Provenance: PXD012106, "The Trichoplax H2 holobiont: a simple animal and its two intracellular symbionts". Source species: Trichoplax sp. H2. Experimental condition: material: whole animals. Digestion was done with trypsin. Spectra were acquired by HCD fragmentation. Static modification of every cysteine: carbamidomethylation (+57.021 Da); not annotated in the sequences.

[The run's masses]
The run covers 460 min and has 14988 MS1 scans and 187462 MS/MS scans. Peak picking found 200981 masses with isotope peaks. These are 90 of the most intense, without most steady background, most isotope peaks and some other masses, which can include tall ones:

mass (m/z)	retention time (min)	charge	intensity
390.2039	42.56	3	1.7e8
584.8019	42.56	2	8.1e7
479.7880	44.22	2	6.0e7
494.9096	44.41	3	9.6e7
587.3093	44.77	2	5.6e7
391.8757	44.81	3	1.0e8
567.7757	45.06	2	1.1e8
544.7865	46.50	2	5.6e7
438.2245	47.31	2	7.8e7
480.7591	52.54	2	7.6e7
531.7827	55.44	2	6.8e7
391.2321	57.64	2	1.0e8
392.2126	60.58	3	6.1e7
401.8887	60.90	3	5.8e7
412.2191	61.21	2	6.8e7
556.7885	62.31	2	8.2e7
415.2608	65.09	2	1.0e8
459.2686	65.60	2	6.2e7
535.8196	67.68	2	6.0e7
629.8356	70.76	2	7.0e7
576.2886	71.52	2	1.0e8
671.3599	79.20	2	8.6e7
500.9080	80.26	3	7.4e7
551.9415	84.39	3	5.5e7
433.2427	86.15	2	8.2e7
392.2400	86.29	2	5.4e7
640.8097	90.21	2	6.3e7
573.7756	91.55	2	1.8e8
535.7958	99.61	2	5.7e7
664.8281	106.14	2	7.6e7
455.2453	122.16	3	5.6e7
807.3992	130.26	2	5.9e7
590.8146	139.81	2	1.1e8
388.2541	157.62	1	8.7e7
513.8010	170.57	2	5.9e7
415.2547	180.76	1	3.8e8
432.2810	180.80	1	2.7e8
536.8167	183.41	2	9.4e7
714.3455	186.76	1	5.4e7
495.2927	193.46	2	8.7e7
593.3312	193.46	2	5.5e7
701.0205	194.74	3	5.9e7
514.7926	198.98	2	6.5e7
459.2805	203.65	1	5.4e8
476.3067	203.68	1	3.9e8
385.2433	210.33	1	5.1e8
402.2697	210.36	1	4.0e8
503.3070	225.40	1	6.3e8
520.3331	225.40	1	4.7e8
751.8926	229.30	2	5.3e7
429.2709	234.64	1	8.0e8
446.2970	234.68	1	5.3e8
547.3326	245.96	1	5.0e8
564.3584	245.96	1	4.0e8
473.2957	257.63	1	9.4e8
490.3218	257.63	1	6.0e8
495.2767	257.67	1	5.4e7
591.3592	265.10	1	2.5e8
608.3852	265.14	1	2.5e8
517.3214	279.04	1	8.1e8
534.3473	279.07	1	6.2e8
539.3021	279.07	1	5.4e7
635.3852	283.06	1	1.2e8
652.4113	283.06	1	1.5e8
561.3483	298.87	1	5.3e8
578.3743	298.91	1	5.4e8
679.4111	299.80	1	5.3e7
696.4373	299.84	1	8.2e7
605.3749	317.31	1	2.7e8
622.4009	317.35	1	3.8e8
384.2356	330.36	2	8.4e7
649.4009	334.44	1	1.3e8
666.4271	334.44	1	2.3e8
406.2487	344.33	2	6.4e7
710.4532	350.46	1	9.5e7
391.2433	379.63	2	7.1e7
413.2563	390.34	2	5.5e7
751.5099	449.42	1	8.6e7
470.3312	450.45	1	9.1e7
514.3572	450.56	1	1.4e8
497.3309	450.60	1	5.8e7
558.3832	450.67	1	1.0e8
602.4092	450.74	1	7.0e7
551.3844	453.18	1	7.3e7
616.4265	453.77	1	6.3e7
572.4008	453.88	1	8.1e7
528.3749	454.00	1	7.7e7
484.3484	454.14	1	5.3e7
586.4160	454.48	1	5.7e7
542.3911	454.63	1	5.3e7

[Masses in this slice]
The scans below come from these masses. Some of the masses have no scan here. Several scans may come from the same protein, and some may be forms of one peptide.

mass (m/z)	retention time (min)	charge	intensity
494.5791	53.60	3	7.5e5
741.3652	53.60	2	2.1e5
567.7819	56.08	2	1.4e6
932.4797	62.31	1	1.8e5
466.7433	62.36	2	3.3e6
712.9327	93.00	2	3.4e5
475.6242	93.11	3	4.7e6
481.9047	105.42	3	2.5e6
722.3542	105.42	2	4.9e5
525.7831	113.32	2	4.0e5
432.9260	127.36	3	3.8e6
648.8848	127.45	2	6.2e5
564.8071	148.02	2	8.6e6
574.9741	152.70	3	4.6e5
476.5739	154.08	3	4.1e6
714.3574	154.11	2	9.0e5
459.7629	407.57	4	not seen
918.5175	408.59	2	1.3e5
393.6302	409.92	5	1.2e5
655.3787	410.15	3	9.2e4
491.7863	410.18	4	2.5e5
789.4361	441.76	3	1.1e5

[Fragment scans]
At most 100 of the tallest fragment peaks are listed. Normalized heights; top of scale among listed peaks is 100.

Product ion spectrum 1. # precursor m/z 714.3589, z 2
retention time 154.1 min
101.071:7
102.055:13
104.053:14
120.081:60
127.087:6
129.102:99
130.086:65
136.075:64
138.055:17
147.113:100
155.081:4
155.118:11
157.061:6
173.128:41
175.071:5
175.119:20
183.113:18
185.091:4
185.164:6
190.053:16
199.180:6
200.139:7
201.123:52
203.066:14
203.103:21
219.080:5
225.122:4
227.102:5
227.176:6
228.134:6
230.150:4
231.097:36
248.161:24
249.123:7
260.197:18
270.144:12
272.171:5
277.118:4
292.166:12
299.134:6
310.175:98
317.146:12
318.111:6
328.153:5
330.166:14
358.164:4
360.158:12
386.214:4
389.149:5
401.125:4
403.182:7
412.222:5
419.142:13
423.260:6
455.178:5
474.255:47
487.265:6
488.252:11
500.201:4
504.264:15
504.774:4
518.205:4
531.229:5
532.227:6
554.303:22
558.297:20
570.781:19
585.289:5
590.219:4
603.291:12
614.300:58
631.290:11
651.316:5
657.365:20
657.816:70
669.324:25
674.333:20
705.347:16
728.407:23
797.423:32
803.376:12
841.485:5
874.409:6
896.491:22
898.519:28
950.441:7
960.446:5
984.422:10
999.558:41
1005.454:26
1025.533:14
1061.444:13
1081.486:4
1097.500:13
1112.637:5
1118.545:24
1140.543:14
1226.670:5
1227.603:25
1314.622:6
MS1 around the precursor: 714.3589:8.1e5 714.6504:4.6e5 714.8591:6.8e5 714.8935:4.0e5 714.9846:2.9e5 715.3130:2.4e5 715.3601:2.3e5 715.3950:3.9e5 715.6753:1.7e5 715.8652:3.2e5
Labelled peaks: y1 147.113, y2 310.175, y3 423.260, y4 554.303, y5 669.324, y6 797.423, y7 896.491, y8 1025.533, y9^2 570.781, y10^2 614.300, y11 1314.622, y11^2 657.816, b2 201.123, b4 403.182, b5 532.227, b6 631.290, b8 874.409, b9 1005.454, b10 1118.545, y1-H2O 129.102, y1-NH3 130.086, y2-H2O 292.166, y5-H2O 651.316, y8-H2O^2 504.264, b2-H2O 183.113, b3-H2O 270.144, a2 173.128, precursor-H2O^2 705.347, int(SS-H2O) 157.061, int(SS) 175.071, int(SD) 203.066, int(DMI) 360.158, int(SSDE) 419.142, int(KDMI) 488.252, imm. E 102.055, imm. M 104.053, imm. Y 136.075
Likeliest peptide: LSSDEVKDMIYK (prob. 99%)

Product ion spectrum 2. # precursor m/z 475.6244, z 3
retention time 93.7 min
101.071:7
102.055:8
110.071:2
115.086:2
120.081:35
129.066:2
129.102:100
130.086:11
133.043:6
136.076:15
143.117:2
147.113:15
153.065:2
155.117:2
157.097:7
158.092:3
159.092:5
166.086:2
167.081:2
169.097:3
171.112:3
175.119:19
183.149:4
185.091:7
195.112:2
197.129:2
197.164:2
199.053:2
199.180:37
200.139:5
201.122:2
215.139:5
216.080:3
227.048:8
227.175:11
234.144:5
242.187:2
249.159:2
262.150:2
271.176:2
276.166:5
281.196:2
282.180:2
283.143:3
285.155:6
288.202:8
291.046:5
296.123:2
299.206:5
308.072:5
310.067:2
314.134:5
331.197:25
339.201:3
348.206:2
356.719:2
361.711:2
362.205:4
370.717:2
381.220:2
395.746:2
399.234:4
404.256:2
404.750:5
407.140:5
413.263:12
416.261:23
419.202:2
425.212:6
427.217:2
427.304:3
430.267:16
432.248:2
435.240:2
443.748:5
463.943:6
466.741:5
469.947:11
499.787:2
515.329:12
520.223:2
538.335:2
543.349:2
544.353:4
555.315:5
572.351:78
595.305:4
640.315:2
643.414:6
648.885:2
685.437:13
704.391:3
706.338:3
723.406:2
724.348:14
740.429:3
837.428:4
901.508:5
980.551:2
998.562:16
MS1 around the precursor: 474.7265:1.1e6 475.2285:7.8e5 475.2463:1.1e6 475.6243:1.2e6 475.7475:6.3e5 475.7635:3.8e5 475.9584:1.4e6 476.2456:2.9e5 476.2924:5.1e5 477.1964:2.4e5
Labelled peaks: y1 175.119, y2 288.202, y3 416.261, y4 515.329, y5 572.351, y6 685.437, y8 901.508, y9 998.562, y9^2 499.787, y12^2 648.885, b3 299.206, b4 427.304, b7 740.429, b7^2 370.717, y1-NH3 158.092, y2-NH3 271.176, y3-NH3 399.234, y9-H2O 980.551, b2-NH3 169.097, b3-H2O 281.196, b3-NH3 282.180, b7-NH3 723.406, b7-H2O^2 361.711, b7-NH3^2 362.205, precursor-NH3^3 469.947, int(GVQ) 285.155, int(PSE-H2O) 296.123, int(PSE) 314.134, int(PSEI) 427.217, imm. Q 101.071, imm. E 102.055
Likeliest peptide: KGLKPSEIGVQLR (prob. 99%)
Apparently also in the isolation window: CM[+15.9949]VIPSVK/2 at m/z 475.25, with y1 147.113, b2 308.072, b3 407.140, y4 430.267, b4 520.223, y5 543.349

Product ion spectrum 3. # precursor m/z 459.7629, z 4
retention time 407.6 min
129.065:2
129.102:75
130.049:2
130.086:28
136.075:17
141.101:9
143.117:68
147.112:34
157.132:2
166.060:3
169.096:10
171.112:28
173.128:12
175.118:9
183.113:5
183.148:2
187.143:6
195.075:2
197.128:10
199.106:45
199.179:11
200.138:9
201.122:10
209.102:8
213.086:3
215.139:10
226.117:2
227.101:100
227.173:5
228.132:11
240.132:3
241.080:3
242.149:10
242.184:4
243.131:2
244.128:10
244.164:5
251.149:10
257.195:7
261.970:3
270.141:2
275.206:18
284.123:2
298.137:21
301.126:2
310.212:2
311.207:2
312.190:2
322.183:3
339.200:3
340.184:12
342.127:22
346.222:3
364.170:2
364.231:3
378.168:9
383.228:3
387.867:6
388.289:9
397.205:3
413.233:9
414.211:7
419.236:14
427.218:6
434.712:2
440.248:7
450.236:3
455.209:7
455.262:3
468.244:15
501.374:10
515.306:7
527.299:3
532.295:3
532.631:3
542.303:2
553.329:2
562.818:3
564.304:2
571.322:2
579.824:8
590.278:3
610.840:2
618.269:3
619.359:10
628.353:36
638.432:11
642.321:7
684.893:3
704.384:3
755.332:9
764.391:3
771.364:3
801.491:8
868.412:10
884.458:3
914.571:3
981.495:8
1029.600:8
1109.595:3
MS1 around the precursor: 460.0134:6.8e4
Labelled peaks: y1 147.112, y2 275.206, y3 388.289, y4 501.374, y5 638.432, y6 801.491, y7 914.571, y8 1029.600, y8^2 515.306, y9^2 579.824, y10^2 628.353, y10^3 419.236, y11^2 684.893, y13^3 532.295, b2 171.112, b3 242.149, b4 339.200, b5 468.244, y1-H2O 129.102, y1-NH3 130.086, y2-H2O 257.195, y5-NH3^2 311.207, b5-H2O 450.236, a2 143.117, a5 440.248, precursor-H2O^4 455.262, int(APE) 298.137, int(PEI) 340.184, int(PED) 342.127, int(HLI) 364.231, int(LYH) 414.211, int(IPED) 455.209, int(PEDLY) 618.269, int(PEDLYH) 755.332, imm. Y 136.075, y13^3+i 532.631
Likeliest peptide: GLAPEIPEDLYHLIKK (prob. 99%)

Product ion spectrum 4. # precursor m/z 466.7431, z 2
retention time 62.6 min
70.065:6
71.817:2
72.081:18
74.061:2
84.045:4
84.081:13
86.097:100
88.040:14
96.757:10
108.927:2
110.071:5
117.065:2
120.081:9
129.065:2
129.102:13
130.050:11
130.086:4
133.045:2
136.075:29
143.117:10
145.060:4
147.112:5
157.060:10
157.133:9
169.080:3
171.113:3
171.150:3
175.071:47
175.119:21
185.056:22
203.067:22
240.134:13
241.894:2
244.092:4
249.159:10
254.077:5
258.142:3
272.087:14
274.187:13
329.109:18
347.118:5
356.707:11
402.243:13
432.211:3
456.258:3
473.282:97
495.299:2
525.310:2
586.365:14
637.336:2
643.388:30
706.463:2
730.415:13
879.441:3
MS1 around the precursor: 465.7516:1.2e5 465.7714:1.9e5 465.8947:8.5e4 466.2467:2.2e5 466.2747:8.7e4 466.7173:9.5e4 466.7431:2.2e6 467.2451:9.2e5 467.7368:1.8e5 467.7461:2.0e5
Labelled peaks: y1 175.119, y2 274.187, y3 402.243, y4 473.282, y5 586.365, y6 643.388, y7 730.415, b2 203.067, b4 347.118, y4-NH3 456.258, y7-H2O^2 356.707, b2-H2O 185.056, b3-H2O 272.087, b4-H2O 329.109, a1 88.040, a2 175.071, int(SG-CO) 117.065, int(GI-CO) 143.117, int(SG) 145.060, int(GI) 171.113, int(SGI-H2O) 240.134, int(SGI) 258.142, imm. V 72.081, imm. Q-NH3 84.045, imm. L/I 86.097
Likeliest peptide: DSSGIAQVR (prob. 99%)

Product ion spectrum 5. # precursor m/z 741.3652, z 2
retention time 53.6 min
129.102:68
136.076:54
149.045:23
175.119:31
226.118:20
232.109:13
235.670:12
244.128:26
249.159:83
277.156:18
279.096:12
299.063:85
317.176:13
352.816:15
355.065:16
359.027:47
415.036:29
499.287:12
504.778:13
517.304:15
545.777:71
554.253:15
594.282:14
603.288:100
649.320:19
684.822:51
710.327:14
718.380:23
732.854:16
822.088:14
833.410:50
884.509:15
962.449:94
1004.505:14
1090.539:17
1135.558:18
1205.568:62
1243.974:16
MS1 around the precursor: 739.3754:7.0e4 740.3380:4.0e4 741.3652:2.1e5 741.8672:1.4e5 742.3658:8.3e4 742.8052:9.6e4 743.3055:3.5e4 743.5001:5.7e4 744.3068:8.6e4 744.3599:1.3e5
Labelled peaks: y1 175.119, y4 517.304, y6 718.380, y7 833.410, y8 962.449, y9 1090.539, y9^2 545.777, y10 1205.568, y10^2 603.288, y11^2 684.822, b2 277.156, b5 649.320, y10-H2O^2 594.282, a2 249.159, precursor-NH3^2 732.854, int(DK) 244.128, int(YD) 279.096, imm. Y 136.076
Likeliest peptide: LYDKEDNSQTLR (prob. 99%)

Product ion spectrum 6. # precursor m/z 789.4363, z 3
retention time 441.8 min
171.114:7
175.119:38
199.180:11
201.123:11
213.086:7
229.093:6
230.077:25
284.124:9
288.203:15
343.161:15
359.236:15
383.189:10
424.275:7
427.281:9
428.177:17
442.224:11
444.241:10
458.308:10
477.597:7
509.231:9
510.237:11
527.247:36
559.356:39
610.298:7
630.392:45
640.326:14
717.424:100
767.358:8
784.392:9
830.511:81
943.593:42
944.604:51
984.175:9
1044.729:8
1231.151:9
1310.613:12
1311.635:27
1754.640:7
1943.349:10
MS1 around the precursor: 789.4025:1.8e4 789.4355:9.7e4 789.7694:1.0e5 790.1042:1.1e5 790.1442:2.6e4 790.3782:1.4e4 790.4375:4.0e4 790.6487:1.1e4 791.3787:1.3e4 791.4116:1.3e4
Labelled peaks: y1 175.119, y2 288.203, y3 359.236, y4 458.308, y5 559.356, y6 630.392, y7 717.424, y8 830.511, y9 943.593, b5 428.177, b6 527.247, b7 640.326, b13 1310.613, b6-H2O 509.231, int(AV) 171.114, int(LS) 201.123, int(PD) 213.086, int(DN) 230.077, int(PDA) 284.124, int(IDN) 343.161, int(PDAV) 383.189
Likeliest peptide: GSPDAVIDNLVNDILLSATVAIR (prob. 99%)

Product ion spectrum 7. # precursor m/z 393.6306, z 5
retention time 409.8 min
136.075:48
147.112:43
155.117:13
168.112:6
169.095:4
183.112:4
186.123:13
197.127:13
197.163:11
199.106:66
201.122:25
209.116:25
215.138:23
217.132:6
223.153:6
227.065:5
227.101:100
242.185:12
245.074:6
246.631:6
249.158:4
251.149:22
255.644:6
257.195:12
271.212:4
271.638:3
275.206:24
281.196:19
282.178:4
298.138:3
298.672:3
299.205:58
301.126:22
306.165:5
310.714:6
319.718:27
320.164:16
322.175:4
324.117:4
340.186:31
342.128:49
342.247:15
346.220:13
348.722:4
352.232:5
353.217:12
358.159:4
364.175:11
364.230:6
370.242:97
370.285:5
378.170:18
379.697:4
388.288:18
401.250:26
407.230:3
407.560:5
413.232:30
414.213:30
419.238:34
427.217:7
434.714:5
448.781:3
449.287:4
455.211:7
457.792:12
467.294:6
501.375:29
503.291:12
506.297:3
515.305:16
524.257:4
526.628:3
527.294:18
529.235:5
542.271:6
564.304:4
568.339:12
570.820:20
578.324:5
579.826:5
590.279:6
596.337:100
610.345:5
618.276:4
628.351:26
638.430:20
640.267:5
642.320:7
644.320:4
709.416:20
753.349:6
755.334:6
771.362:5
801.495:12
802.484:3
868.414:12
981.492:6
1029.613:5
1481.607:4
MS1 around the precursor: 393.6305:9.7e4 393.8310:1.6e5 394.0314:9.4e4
Compared with scan 3, this peptide measures about 128.09 Da heavier. Shared peaks include scan 3's y3, y4, y5, y6, y8^2, y9^2, y10^2 and y10^3. Moved by the same mass: that scan's b2 to 299.205 (b3 here), b3 to 370.242 (b4 here), b4 to 467.294 (b5 here), b5 to 596.337 (b6 here).
Labelled peaks: y1 147.112, y2 275.206, y3 388.288, y4 501.375, y5 638.430, y5^2 319.718, y6 801.495, y6^2 401.250, y7^2 457.792, y8^2 515.305, y9^2 579.826, y10^2 628.351, y10^3 419.238, b2 186.123, b3 299.205, b4 370.242, b5 467.294, b6 596.337, b6^2 298.672, b7 709.416, y2-H2O 257.195, y8-H2O^2 506.297, y9-H2O^2 570.820, b2-H2O 168.112, b2-NH3 169.095, b3-H2O 281.196, b3-NH3 282.178, b4-H2O 352.232, b4-NH3 353.217, b5-H2O 449.287, b6-H2O 578.324, a3 271.212, a4 342.247, a6 568.339, int(PE-CO) 199.106, int(HL-CO) 223.153, int(ED-H2O) 227.065, int(PE) 227.101, int(IK) 242.185, int(ED) 245.074, int(HL) 251.149, int(APE) 298.138, int(YH) 301.126, int(PEI-H2O) 322.175, int(PED-H2O) 324.117, int(PEI) 340.186, int(PED) 342.128, int(EDL) 358.159, int(HLI) 364.230, int(LYH) 414.213, int(IPED) 455.211, int(LYHL) 527.294, int(DLYH) 529.235, int(PEDLY) 618.276, int(PEDLYH) 755.334, imm. Y 136.075
Likeliest peptide: KGLAPEIPEDLYHLIKK (prob. 99%)

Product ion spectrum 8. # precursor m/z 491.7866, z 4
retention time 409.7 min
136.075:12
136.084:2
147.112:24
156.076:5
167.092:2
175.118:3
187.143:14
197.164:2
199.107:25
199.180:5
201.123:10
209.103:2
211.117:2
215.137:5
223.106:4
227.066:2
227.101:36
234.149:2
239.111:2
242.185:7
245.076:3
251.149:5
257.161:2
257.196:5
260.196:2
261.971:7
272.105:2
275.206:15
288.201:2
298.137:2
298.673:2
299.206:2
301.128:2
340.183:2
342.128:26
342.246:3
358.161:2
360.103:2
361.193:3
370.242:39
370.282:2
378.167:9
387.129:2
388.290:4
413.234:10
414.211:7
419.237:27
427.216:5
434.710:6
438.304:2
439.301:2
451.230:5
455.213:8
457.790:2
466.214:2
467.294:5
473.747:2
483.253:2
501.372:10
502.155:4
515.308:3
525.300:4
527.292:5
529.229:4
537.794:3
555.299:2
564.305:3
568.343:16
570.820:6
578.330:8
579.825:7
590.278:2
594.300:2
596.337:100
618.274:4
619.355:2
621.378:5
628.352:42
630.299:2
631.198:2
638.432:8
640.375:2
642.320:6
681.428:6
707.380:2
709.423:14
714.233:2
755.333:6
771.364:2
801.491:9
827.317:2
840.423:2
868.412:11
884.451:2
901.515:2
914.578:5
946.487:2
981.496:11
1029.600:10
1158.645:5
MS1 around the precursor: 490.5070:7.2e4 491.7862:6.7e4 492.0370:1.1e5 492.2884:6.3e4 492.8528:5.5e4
The same neutral mass as scan 7, at another charge and at about the same time. The peaks in common include that scan's y4, y5, y6, y7^2, y8^2, y9^2, y10^2 and y10^3.
Labelled peaks: y1 147.112, y2 275.206, y3 388.290, y4 501.372, y5 638.432, y6 801.491, y7 914.578, y7^2 457.790, y8 1029.600, y8^2 515.308, y9 1158.645, y9^2 579.825, y10^2 628.352, y10^3 419.237, b3 299.206, b4 370.242, b5 467.294, b5^2 234.149, b6 596.337, b6^2 298.673, b7 709.423, y2-H2O 257.196, y3-H2O 370.282, y9-H2O^2 570.820, b6-H2O 578.330, a4 342.246, a5 439.301, a6 568.343, a7 681.428, int(PE-CO) 199.107, int(ED-H2O) 227.066, int(PE) 227.101, int(IK) 242.185, int(ED) 245.076, int(HL) 251.149, int(APE) 298.137, int(YH) 301.128, int(PEI) 340.183, int(PED) 342.128, int(EDL) 358.161, int(LYH) 414.211, int(IPED) 455.213, int(LYHL) 527.292, int(PEDLY) 618.274, int(PEDLYH) 755.333, imm. Y 136.075
Likeliest peptide: KGLAPEIPEDLYHLIKK (prob. 99%)

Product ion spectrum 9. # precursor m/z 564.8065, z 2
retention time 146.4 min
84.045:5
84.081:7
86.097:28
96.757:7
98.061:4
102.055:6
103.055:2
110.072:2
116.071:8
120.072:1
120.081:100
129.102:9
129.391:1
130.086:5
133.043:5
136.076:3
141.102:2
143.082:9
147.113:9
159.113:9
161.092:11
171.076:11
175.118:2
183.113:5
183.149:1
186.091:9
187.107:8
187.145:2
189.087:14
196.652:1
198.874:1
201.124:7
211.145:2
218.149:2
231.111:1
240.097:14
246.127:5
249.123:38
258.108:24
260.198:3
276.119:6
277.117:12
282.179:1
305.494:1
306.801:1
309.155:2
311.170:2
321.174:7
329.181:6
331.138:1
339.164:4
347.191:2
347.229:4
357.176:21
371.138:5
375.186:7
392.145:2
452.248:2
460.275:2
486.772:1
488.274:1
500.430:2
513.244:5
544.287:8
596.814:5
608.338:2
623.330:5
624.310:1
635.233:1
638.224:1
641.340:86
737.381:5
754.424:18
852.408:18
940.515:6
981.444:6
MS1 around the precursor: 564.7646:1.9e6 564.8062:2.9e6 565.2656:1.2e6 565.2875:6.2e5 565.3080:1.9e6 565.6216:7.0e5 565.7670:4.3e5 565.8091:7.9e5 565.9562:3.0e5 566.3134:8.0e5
Labelled peaks: y1 147.113, y4 544.287, y5 641.340, y5^2 321.174, y6 754.424, b2 189.087, b3 276.119, b4 375.186, b5 488.274, y1-H2O 129.102, y1-NH3 130.086, y5-NH3 624.310, b2-H2O 171.076, b3-H2O 258.108, b4-H2O 357.176, a2 161.092, a4 347.191, a5 460.275, int(SV-CO) 159.113, int(LP-CO) 183.149, int(SV) 187.107, int(LP) 211.145, int(PPN) 309.155, imm. K-NH3 84.081, imm. L/I 86.097
Likeliest peptide: STSVLPPNWK (prob. 99%)
Apparently also in the isolation window: FEDENFSLK/2 at m/z 564.76, with y2 260.198, b2 277.117, y3 347.229, b3 392.145, y5 608.338, b5 635.233, y6 737.381, y7 852.408

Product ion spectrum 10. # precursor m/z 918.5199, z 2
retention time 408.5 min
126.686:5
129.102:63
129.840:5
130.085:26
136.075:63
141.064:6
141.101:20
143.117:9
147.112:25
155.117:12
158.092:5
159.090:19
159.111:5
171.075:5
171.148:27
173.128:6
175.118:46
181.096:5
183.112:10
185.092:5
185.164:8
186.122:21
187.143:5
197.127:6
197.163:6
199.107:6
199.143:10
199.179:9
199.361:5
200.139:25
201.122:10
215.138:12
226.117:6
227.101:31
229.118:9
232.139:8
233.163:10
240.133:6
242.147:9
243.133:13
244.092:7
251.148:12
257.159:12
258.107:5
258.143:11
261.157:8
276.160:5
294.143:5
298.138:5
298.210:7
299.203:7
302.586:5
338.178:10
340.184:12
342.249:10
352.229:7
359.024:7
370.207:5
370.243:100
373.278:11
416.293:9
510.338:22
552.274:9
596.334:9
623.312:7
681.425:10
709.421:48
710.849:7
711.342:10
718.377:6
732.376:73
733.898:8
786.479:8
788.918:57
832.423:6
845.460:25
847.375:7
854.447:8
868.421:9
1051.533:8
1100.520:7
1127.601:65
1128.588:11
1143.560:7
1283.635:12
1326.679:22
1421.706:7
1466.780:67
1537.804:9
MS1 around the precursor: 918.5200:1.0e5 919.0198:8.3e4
Against scan 7, the neutral mass is about 128.09 Da lighter. Recurring here: that scan's b2, b3, b4, b6, b7 and y1. Shifted by that mass: that scan's y4 to 373.278 (y3 here), y5 to 510.338 (y4 here).
Labelled peaks: y1 147.112, y3 373.278, y4 510.338, y6 786.479, y9 1127.601, y12 1466.780, y12^2 733.898, y13 1537.804, b2 186.122, b3 299.203, b4 370.243, b6 596.334, b7 709.421, b12 1326.679, b13^2 732.376, b14^2 788.918, b15^2 845.460, y1-H2O 129.102, y1-NH3 130.085, b4-H2O 352.229, a4 342.249, a7 681.425, int(PE-CO) 199.107, int(DL-CO) 201.122, int(EI-CO) 215.138, int(PE) 227.101, int(DL) 229.118, int(GLA) 242.147, int(EI) 243.133, int(HL) 251.148, int(APE) 298.138, int(PEI) 340.184, imm. Y 136.075
Likeliest peptide: KGLAPEIPEDLYHLIK (prob. 99%)

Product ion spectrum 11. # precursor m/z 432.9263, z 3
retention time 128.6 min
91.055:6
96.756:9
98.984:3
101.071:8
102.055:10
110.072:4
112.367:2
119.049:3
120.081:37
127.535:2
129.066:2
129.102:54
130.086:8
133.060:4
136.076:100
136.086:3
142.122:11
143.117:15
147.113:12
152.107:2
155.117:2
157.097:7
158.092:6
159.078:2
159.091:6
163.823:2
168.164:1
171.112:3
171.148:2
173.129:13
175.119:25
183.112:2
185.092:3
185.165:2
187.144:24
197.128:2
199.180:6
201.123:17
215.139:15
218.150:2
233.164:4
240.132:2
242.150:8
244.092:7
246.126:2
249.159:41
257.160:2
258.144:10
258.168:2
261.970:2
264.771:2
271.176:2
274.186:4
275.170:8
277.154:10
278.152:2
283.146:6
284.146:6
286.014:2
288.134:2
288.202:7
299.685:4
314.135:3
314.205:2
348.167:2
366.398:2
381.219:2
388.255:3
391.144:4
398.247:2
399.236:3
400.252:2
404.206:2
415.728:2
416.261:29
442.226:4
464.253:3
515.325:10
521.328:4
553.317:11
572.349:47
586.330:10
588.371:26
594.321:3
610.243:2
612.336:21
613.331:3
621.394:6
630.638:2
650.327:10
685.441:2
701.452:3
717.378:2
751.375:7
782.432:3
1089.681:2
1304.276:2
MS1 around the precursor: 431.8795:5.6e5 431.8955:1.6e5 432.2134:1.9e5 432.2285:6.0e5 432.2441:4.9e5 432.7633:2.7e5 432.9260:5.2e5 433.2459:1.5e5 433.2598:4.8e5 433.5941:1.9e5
Relative to scan 2, the neutral mass is about 128.09 Da lighter. Recurring here: that scan's y1, y2, y3, y4 and y5. Shifted by that mass: scan 2's b3 to 171.112 (b2 here), b7 to 612.336 (b6 here).
Labelled peaks: y1 175.119, y2 288.202, y3 416.261, y4 515.325, y4^2 258.168, y5 572.349, b2 171.112, b5^2 242.150, b6 612.336, b8 782.432, y1-NH3 158.092, y2-NH3 271.176, y3-H2O 398.247, y3-NH3 399.236, b6-H2O 594.321, b11-NH3^2 553.317, a2 143.117, int(PSE) 314.135, int(KPSE) 442.226, imm. Q 101.071, imm. E 102.055
Likeliest peptide: GLKPSEIGVQLR (prob. 99%)

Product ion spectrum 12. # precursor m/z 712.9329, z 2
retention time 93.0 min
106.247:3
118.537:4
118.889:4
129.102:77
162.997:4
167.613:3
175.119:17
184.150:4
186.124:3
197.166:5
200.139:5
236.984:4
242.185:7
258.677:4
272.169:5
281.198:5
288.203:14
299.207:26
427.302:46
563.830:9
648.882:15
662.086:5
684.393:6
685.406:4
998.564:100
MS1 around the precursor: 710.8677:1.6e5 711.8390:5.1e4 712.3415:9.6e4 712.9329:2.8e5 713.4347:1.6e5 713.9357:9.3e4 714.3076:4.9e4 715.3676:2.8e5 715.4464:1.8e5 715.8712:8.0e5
Same neutral mass as scan 2, in a different charge state. Shared peaks include scan 2's b3, b4, y1, y2, y9 and y12^2.
Labelled peaks: y1 175.119, y2 288.203, y9 998.564, y10^2 563.830, y12^2 648.882, b2 186.124, b3 299.207, b4 427.302, b3-H2O 281.198, int(LK) 242.185
Likeliest peptide: KGLKPSEIGVQLR (prob. 99%)

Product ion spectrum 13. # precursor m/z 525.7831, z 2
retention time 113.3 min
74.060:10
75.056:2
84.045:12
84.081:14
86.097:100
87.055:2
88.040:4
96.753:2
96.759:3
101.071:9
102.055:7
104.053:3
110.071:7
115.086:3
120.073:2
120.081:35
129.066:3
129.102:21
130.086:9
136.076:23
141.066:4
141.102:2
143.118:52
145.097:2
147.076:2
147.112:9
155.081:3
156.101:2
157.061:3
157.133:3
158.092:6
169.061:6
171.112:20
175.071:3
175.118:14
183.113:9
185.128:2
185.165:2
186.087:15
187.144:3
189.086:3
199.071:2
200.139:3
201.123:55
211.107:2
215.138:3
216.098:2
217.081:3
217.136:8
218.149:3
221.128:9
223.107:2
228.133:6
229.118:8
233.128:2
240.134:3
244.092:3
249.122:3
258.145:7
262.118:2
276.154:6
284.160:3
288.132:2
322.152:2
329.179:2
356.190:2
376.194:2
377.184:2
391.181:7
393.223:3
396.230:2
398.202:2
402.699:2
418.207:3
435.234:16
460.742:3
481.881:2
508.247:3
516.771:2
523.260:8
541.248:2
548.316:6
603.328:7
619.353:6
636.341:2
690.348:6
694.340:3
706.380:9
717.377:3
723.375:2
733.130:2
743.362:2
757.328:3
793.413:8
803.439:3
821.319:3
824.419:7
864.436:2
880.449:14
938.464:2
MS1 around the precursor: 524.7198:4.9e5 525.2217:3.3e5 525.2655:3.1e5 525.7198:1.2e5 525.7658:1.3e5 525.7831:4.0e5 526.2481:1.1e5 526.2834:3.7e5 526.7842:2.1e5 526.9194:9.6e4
Labelled peaks: y1 175.118, y3 435.234, y4 548.316, y5 619.353, y6 706.380, y7 793.413, y8 880.449, b2 171.112, b3 258.145, y1-NH3 158.092, y3-NH3 418.207, b3-H2O 240.134, a2 143.118, precursor-H2O^2 516.771, imm. L/I 86.097, imm. Y 136.076
Likeliest peptide: GISSSALPYR (prob. 99%)

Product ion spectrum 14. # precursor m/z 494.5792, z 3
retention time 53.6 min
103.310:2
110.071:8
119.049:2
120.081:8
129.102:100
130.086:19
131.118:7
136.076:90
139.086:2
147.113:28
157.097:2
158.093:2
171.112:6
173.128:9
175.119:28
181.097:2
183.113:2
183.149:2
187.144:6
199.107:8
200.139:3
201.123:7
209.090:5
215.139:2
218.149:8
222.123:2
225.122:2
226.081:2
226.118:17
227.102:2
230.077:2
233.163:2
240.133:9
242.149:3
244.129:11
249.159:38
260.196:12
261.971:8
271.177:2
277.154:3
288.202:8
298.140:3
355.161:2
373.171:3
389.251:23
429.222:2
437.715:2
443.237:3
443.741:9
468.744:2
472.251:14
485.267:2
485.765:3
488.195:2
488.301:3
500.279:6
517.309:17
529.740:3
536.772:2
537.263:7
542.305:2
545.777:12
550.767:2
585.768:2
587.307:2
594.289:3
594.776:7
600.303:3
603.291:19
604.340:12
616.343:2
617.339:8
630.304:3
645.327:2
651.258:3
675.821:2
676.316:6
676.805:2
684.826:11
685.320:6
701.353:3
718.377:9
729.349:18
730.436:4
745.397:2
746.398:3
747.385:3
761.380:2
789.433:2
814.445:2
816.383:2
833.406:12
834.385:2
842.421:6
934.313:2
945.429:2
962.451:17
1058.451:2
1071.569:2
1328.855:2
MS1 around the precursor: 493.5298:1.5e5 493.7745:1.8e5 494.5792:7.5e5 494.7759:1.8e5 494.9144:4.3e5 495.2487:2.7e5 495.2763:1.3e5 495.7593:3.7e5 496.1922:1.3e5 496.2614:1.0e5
The same neutral mass as scan 5, in a different charge state and at about the same time. The peaks in common include scan 5's y1, y4, y6, y7, y8, y9^2, y10^2 and y11^2.
Labelled peaks: y1 175.119, y2 288.202, y3 389.251, y4 517.309, y5 604.340, y6 718.377, y7 833.406, y8 962.451, y9^2 545.777, y10^2 603.291, y11^2 684.826, b2 277.154, y1-NH3 158.093, y2-NH3 271.177, y4-NH3 500.279, y6-NH3 701.353, y7-NH3 816.383, y8-NH3 945.429, y9-H2O^2 536.772, y9-NH3^2 537.263, y10-H2O^2 594.289, y10-NH3^2 594.776, y11-H2O^2 675.821, a2 249.159, int(TL-CO) 187.144, int(TL) 215.139, int(DN) 230.077, int(DK) 244.129, int(DKE-H2O) 355.161, int(DKE) 373.171, int(DKED) 488.195, imm. Y 136.076
Likeliest peptide: LYDKEDNSQTLR (prob. 99%)

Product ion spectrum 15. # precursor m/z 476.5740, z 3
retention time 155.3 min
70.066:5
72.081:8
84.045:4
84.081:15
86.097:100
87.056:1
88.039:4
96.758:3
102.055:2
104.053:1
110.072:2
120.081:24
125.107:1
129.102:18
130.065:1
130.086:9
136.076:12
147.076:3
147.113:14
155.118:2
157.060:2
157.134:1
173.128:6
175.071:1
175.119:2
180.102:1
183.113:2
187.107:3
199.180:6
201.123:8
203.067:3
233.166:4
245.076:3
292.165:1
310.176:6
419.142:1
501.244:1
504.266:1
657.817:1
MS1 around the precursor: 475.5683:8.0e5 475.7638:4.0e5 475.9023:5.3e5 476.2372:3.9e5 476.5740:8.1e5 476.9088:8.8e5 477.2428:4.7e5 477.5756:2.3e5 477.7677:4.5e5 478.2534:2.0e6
The same neutral mass as scan 1, at another charge. The peaks in common include scan 1's b2, y1, y2 and y11^2.
Labelled peaks: y1 147.113, y2 310.176, y11^2 657.817, b2 201.123, y1-H2O 129.102, y1-NH3 130.086, y2-H2O 292.165, y2-NH3^2 147.076, y8-H2O^2 504.266, b2-H2O 183.113, a2 173.128, int(SS-H2O) 157.060, int(SS) 175.071, int(SD) 203.067, int(DE) 245.076, int(SSDE) 419.142, imm. V 72.081, imm. E-H2O 84.045, imm. K-NH3 84.081, imm. L/I 86.097, imm. D 88.039, imm. E 102.055, imm. M 104.053, imm. Y 136.076
Likeliest peptide: LSSDEVKDMIYK (prob. 90%)

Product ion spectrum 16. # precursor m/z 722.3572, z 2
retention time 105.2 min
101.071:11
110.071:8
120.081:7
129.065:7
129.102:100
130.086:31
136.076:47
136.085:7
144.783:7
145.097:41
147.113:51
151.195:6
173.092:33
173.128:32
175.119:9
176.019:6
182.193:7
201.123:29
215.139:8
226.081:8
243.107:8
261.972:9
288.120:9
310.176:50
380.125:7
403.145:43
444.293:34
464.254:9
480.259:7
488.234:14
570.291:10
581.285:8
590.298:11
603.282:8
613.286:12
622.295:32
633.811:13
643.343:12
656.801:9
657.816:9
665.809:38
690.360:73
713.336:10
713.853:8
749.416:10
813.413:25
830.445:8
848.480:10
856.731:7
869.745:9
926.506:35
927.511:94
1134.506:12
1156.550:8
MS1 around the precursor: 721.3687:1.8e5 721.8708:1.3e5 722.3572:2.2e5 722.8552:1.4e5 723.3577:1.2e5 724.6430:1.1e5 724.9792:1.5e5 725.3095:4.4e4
Relative to scan 1, the neutral mass is about 16.00 Da heavier. The peaks in common include that scan's b2, y1 and y2. Moved by the same mass, divided by the ion's charge: that scan's y4 to 570.291, y6 to 813.413, y10^2 to 622.295, y11^2 to 665.809.
Labelled peaks: y1 147.113, y2 310.176, y4 570.291, y6 813.413, y9 1156.550, y10^2 622.295, y11^2 665.809, b2 201.123, y1-H2O 129.102, y1-NH3 130.086, y6-CH4SO 749.416, y7-CH4SO 848.480, y10-CH4SO^2 590.298, y11-CH4SO^2 633.811, y11-H2O^2 656.801, b6-H2O 613.286, a2 173.128, precursor-H2O^2 713.336, imm. Y 136.076
Likeliest peptide: LSSDEVKDM[+15.9949]IYK (prob. 99%)

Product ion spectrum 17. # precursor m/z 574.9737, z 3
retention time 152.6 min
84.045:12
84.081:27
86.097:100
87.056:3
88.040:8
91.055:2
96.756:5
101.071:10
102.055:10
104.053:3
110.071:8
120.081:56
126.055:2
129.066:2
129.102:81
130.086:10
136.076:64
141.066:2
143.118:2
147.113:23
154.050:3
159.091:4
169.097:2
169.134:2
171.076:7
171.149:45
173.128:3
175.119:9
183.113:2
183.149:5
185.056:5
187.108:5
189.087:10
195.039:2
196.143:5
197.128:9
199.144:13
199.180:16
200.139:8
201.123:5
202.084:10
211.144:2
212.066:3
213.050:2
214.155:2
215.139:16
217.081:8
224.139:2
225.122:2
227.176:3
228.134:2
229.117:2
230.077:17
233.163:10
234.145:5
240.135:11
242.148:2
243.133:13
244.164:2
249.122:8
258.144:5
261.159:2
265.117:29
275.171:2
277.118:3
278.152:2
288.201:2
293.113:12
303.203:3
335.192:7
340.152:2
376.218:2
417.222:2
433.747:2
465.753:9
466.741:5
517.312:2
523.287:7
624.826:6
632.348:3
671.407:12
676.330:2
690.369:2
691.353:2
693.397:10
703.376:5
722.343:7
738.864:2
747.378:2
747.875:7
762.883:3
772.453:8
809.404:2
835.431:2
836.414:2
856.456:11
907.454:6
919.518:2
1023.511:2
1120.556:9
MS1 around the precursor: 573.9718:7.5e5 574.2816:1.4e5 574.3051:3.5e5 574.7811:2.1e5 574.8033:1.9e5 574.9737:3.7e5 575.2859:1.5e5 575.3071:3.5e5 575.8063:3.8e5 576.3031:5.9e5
Labelled peaks: y1 147.113, y2 234.145, y3 335.192, y6 691.353, y9 1023.511, y10 1120.556, y11^2 624.826, y13^2 762.883, b2 199.144, y1-H2O 129.102, y1-NH3 130.086, a2 171.149, imm. E-H2O 84.045, imm. K-NH3 84.081, imm. L/I 86.097, imm. D 88.040, imm. Q 101.071, imm. E 102.055, imm. F 120.081
Likeliest peptide: VVFEKPFGQDLQTSK (prob. 99%)

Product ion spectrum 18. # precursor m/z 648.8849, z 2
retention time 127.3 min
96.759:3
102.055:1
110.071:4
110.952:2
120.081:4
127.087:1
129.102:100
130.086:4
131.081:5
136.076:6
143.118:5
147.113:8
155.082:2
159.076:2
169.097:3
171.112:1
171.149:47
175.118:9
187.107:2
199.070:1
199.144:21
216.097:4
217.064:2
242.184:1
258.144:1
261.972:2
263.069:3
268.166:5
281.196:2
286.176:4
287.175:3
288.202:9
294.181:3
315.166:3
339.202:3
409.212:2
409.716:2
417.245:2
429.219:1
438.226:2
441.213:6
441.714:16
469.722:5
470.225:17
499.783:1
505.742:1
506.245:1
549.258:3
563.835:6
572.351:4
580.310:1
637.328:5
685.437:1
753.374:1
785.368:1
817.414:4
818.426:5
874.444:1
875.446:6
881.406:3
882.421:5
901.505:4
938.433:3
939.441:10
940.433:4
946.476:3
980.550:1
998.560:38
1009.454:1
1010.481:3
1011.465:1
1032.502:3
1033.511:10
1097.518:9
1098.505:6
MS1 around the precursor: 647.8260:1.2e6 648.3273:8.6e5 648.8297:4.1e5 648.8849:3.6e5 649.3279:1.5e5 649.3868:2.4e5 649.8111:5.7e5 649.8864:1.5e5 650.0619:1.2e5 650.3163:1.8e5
The same neutral mass as scan 11, in a different charge state. Shared peaks include that scan's b2, y1, y2 and y5.
Labelled peaks: y1 175.118, y2 288.202, y5 572.351, y6 685.437, y8 901.505, y9 998.560, y9^2 499.783, y10^2 563.835, b2 171.112, y9-H2O 980.550, b3-H2O 281.196, a2 143.118, imm. E 102.055
Likeliest peptide: GLKPSEIGVQLR (prob. 99%)
Apparently also in the isolation window: VVSAGPM[+15.9949]GYELR/2 at m/z 647.83, with b2 199.144, b3 286.176, y3 417.245, y4 580.310, y5 637.328, y8 938.433

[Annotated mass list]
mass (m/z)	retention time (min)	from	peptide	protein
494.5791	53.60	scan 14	LYDKEDNSQTLR	Glucose-6-phosphate 1-dehydrogenase (B3RLE2)
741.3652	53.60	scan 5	LYDKEDNSQTLR	Glucose-6-phosphate 1-dehydrogenase (B3RLE2)
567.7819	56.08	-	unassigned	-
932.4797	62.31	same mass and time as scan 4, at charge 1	DSSGIAQVR	Small ribosomal subunit protein uS15 (B3SBL0)
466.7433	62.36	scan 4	DSSGIAQVR	Small ribosomal subunit protein uS15 (B3SBL0)
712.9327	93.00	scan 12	KGLKPSEIGVQLR	Small ribosomal subunit protein uS15 (B3SBL0)
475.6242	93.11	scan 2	KGLKPSEIGVQLR	Small ribosomal subunit protein uS15 (B3SBL0)
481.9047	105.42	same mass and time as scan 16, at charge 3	LSSDEVKDM[+15.9949]IYK	Small ribosomal subunit protein uS15 (B3SBL0)
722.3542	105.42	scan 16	LSSDEVKDM[+15.9949]IYK	Small ribosomal subunit protein uS15 (B3SBL0)
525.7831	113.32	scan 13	GISSSALPYR	Small ribosomal subunit protein uS15 (B3SBL0)
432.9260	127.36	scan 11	GLKPSEIGVQLR	Small ribosomal subunit protein uS15 (B3SBL0)
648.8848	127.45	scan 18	GLKPSEIGVQLR	Small ribosomal subunit protein uS15 (B3SBL0)
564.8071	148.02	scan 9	STSVLPPNWK	Small ribosomal subunit protein uS15 (B3SBL0)
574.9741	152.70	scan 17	VVFEKPFGQDLQTSK	Glucose-6-phosphate 1-dehydrogenase (B3RLE2)
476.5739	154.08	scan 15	LSSDEVKDMIYK	Small ribosomal subunit protein uS15 (B3SBL0)
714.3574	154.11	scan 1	LSSDEVKDMIYK	Small ribosomal subunit protein uS15 (B3SBL0)
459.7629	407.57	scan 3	GLAPEIPEDLYHLIKK	Small ribosomal subunit protein uS15 (B3SBL0)
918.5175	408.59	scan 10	KGLAPEIPEDLYHLIK	Small ribosomal subunit protein uS15 (B3SBL0)
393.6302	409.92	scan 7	KGLAPEIPEDLYHLIKK	Small ribosomal subunit protein uS15 (B3SBL0)
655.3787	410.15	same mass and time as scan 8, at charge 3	KGLAPEIPEDLYHLIKK	Small ribosomal subunit protein uS15 (B3SBL0)
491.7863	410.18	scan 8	KGLAPEIPEDLYHLIKK	Small ribosomal subunit protein uS15 (B3SBL0)
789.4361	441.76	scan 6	GSPDAVIDNLVNDILLSATVAIR	Glucose-6-phosphate 1-dehydrogenase (B3RLE2)

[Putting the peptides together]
- Scans 1, 2, 3, 4, 7, 8, 9, 10, 11, 12, 13, 15, 16 and 18: 9 peptides of Small ribosomal subunit protein uS15 (TRIADDRAFT_36727, B3SBL0, Trichoplax adhaerens). These scans cover residues 10-19, 28-39, 43-64, 78-94 and 131-140 of its 151 residues.
- Scans 5, 6, 14 and 17: 3 peptides of Glucose-6-phosphate 1-dehydrogenase (TRIADDRAFT_20384, B3RLE2, Trichoplax adhaerens). These scans cover residues 181-195, 506-517 and 566-588 of its 793 residues.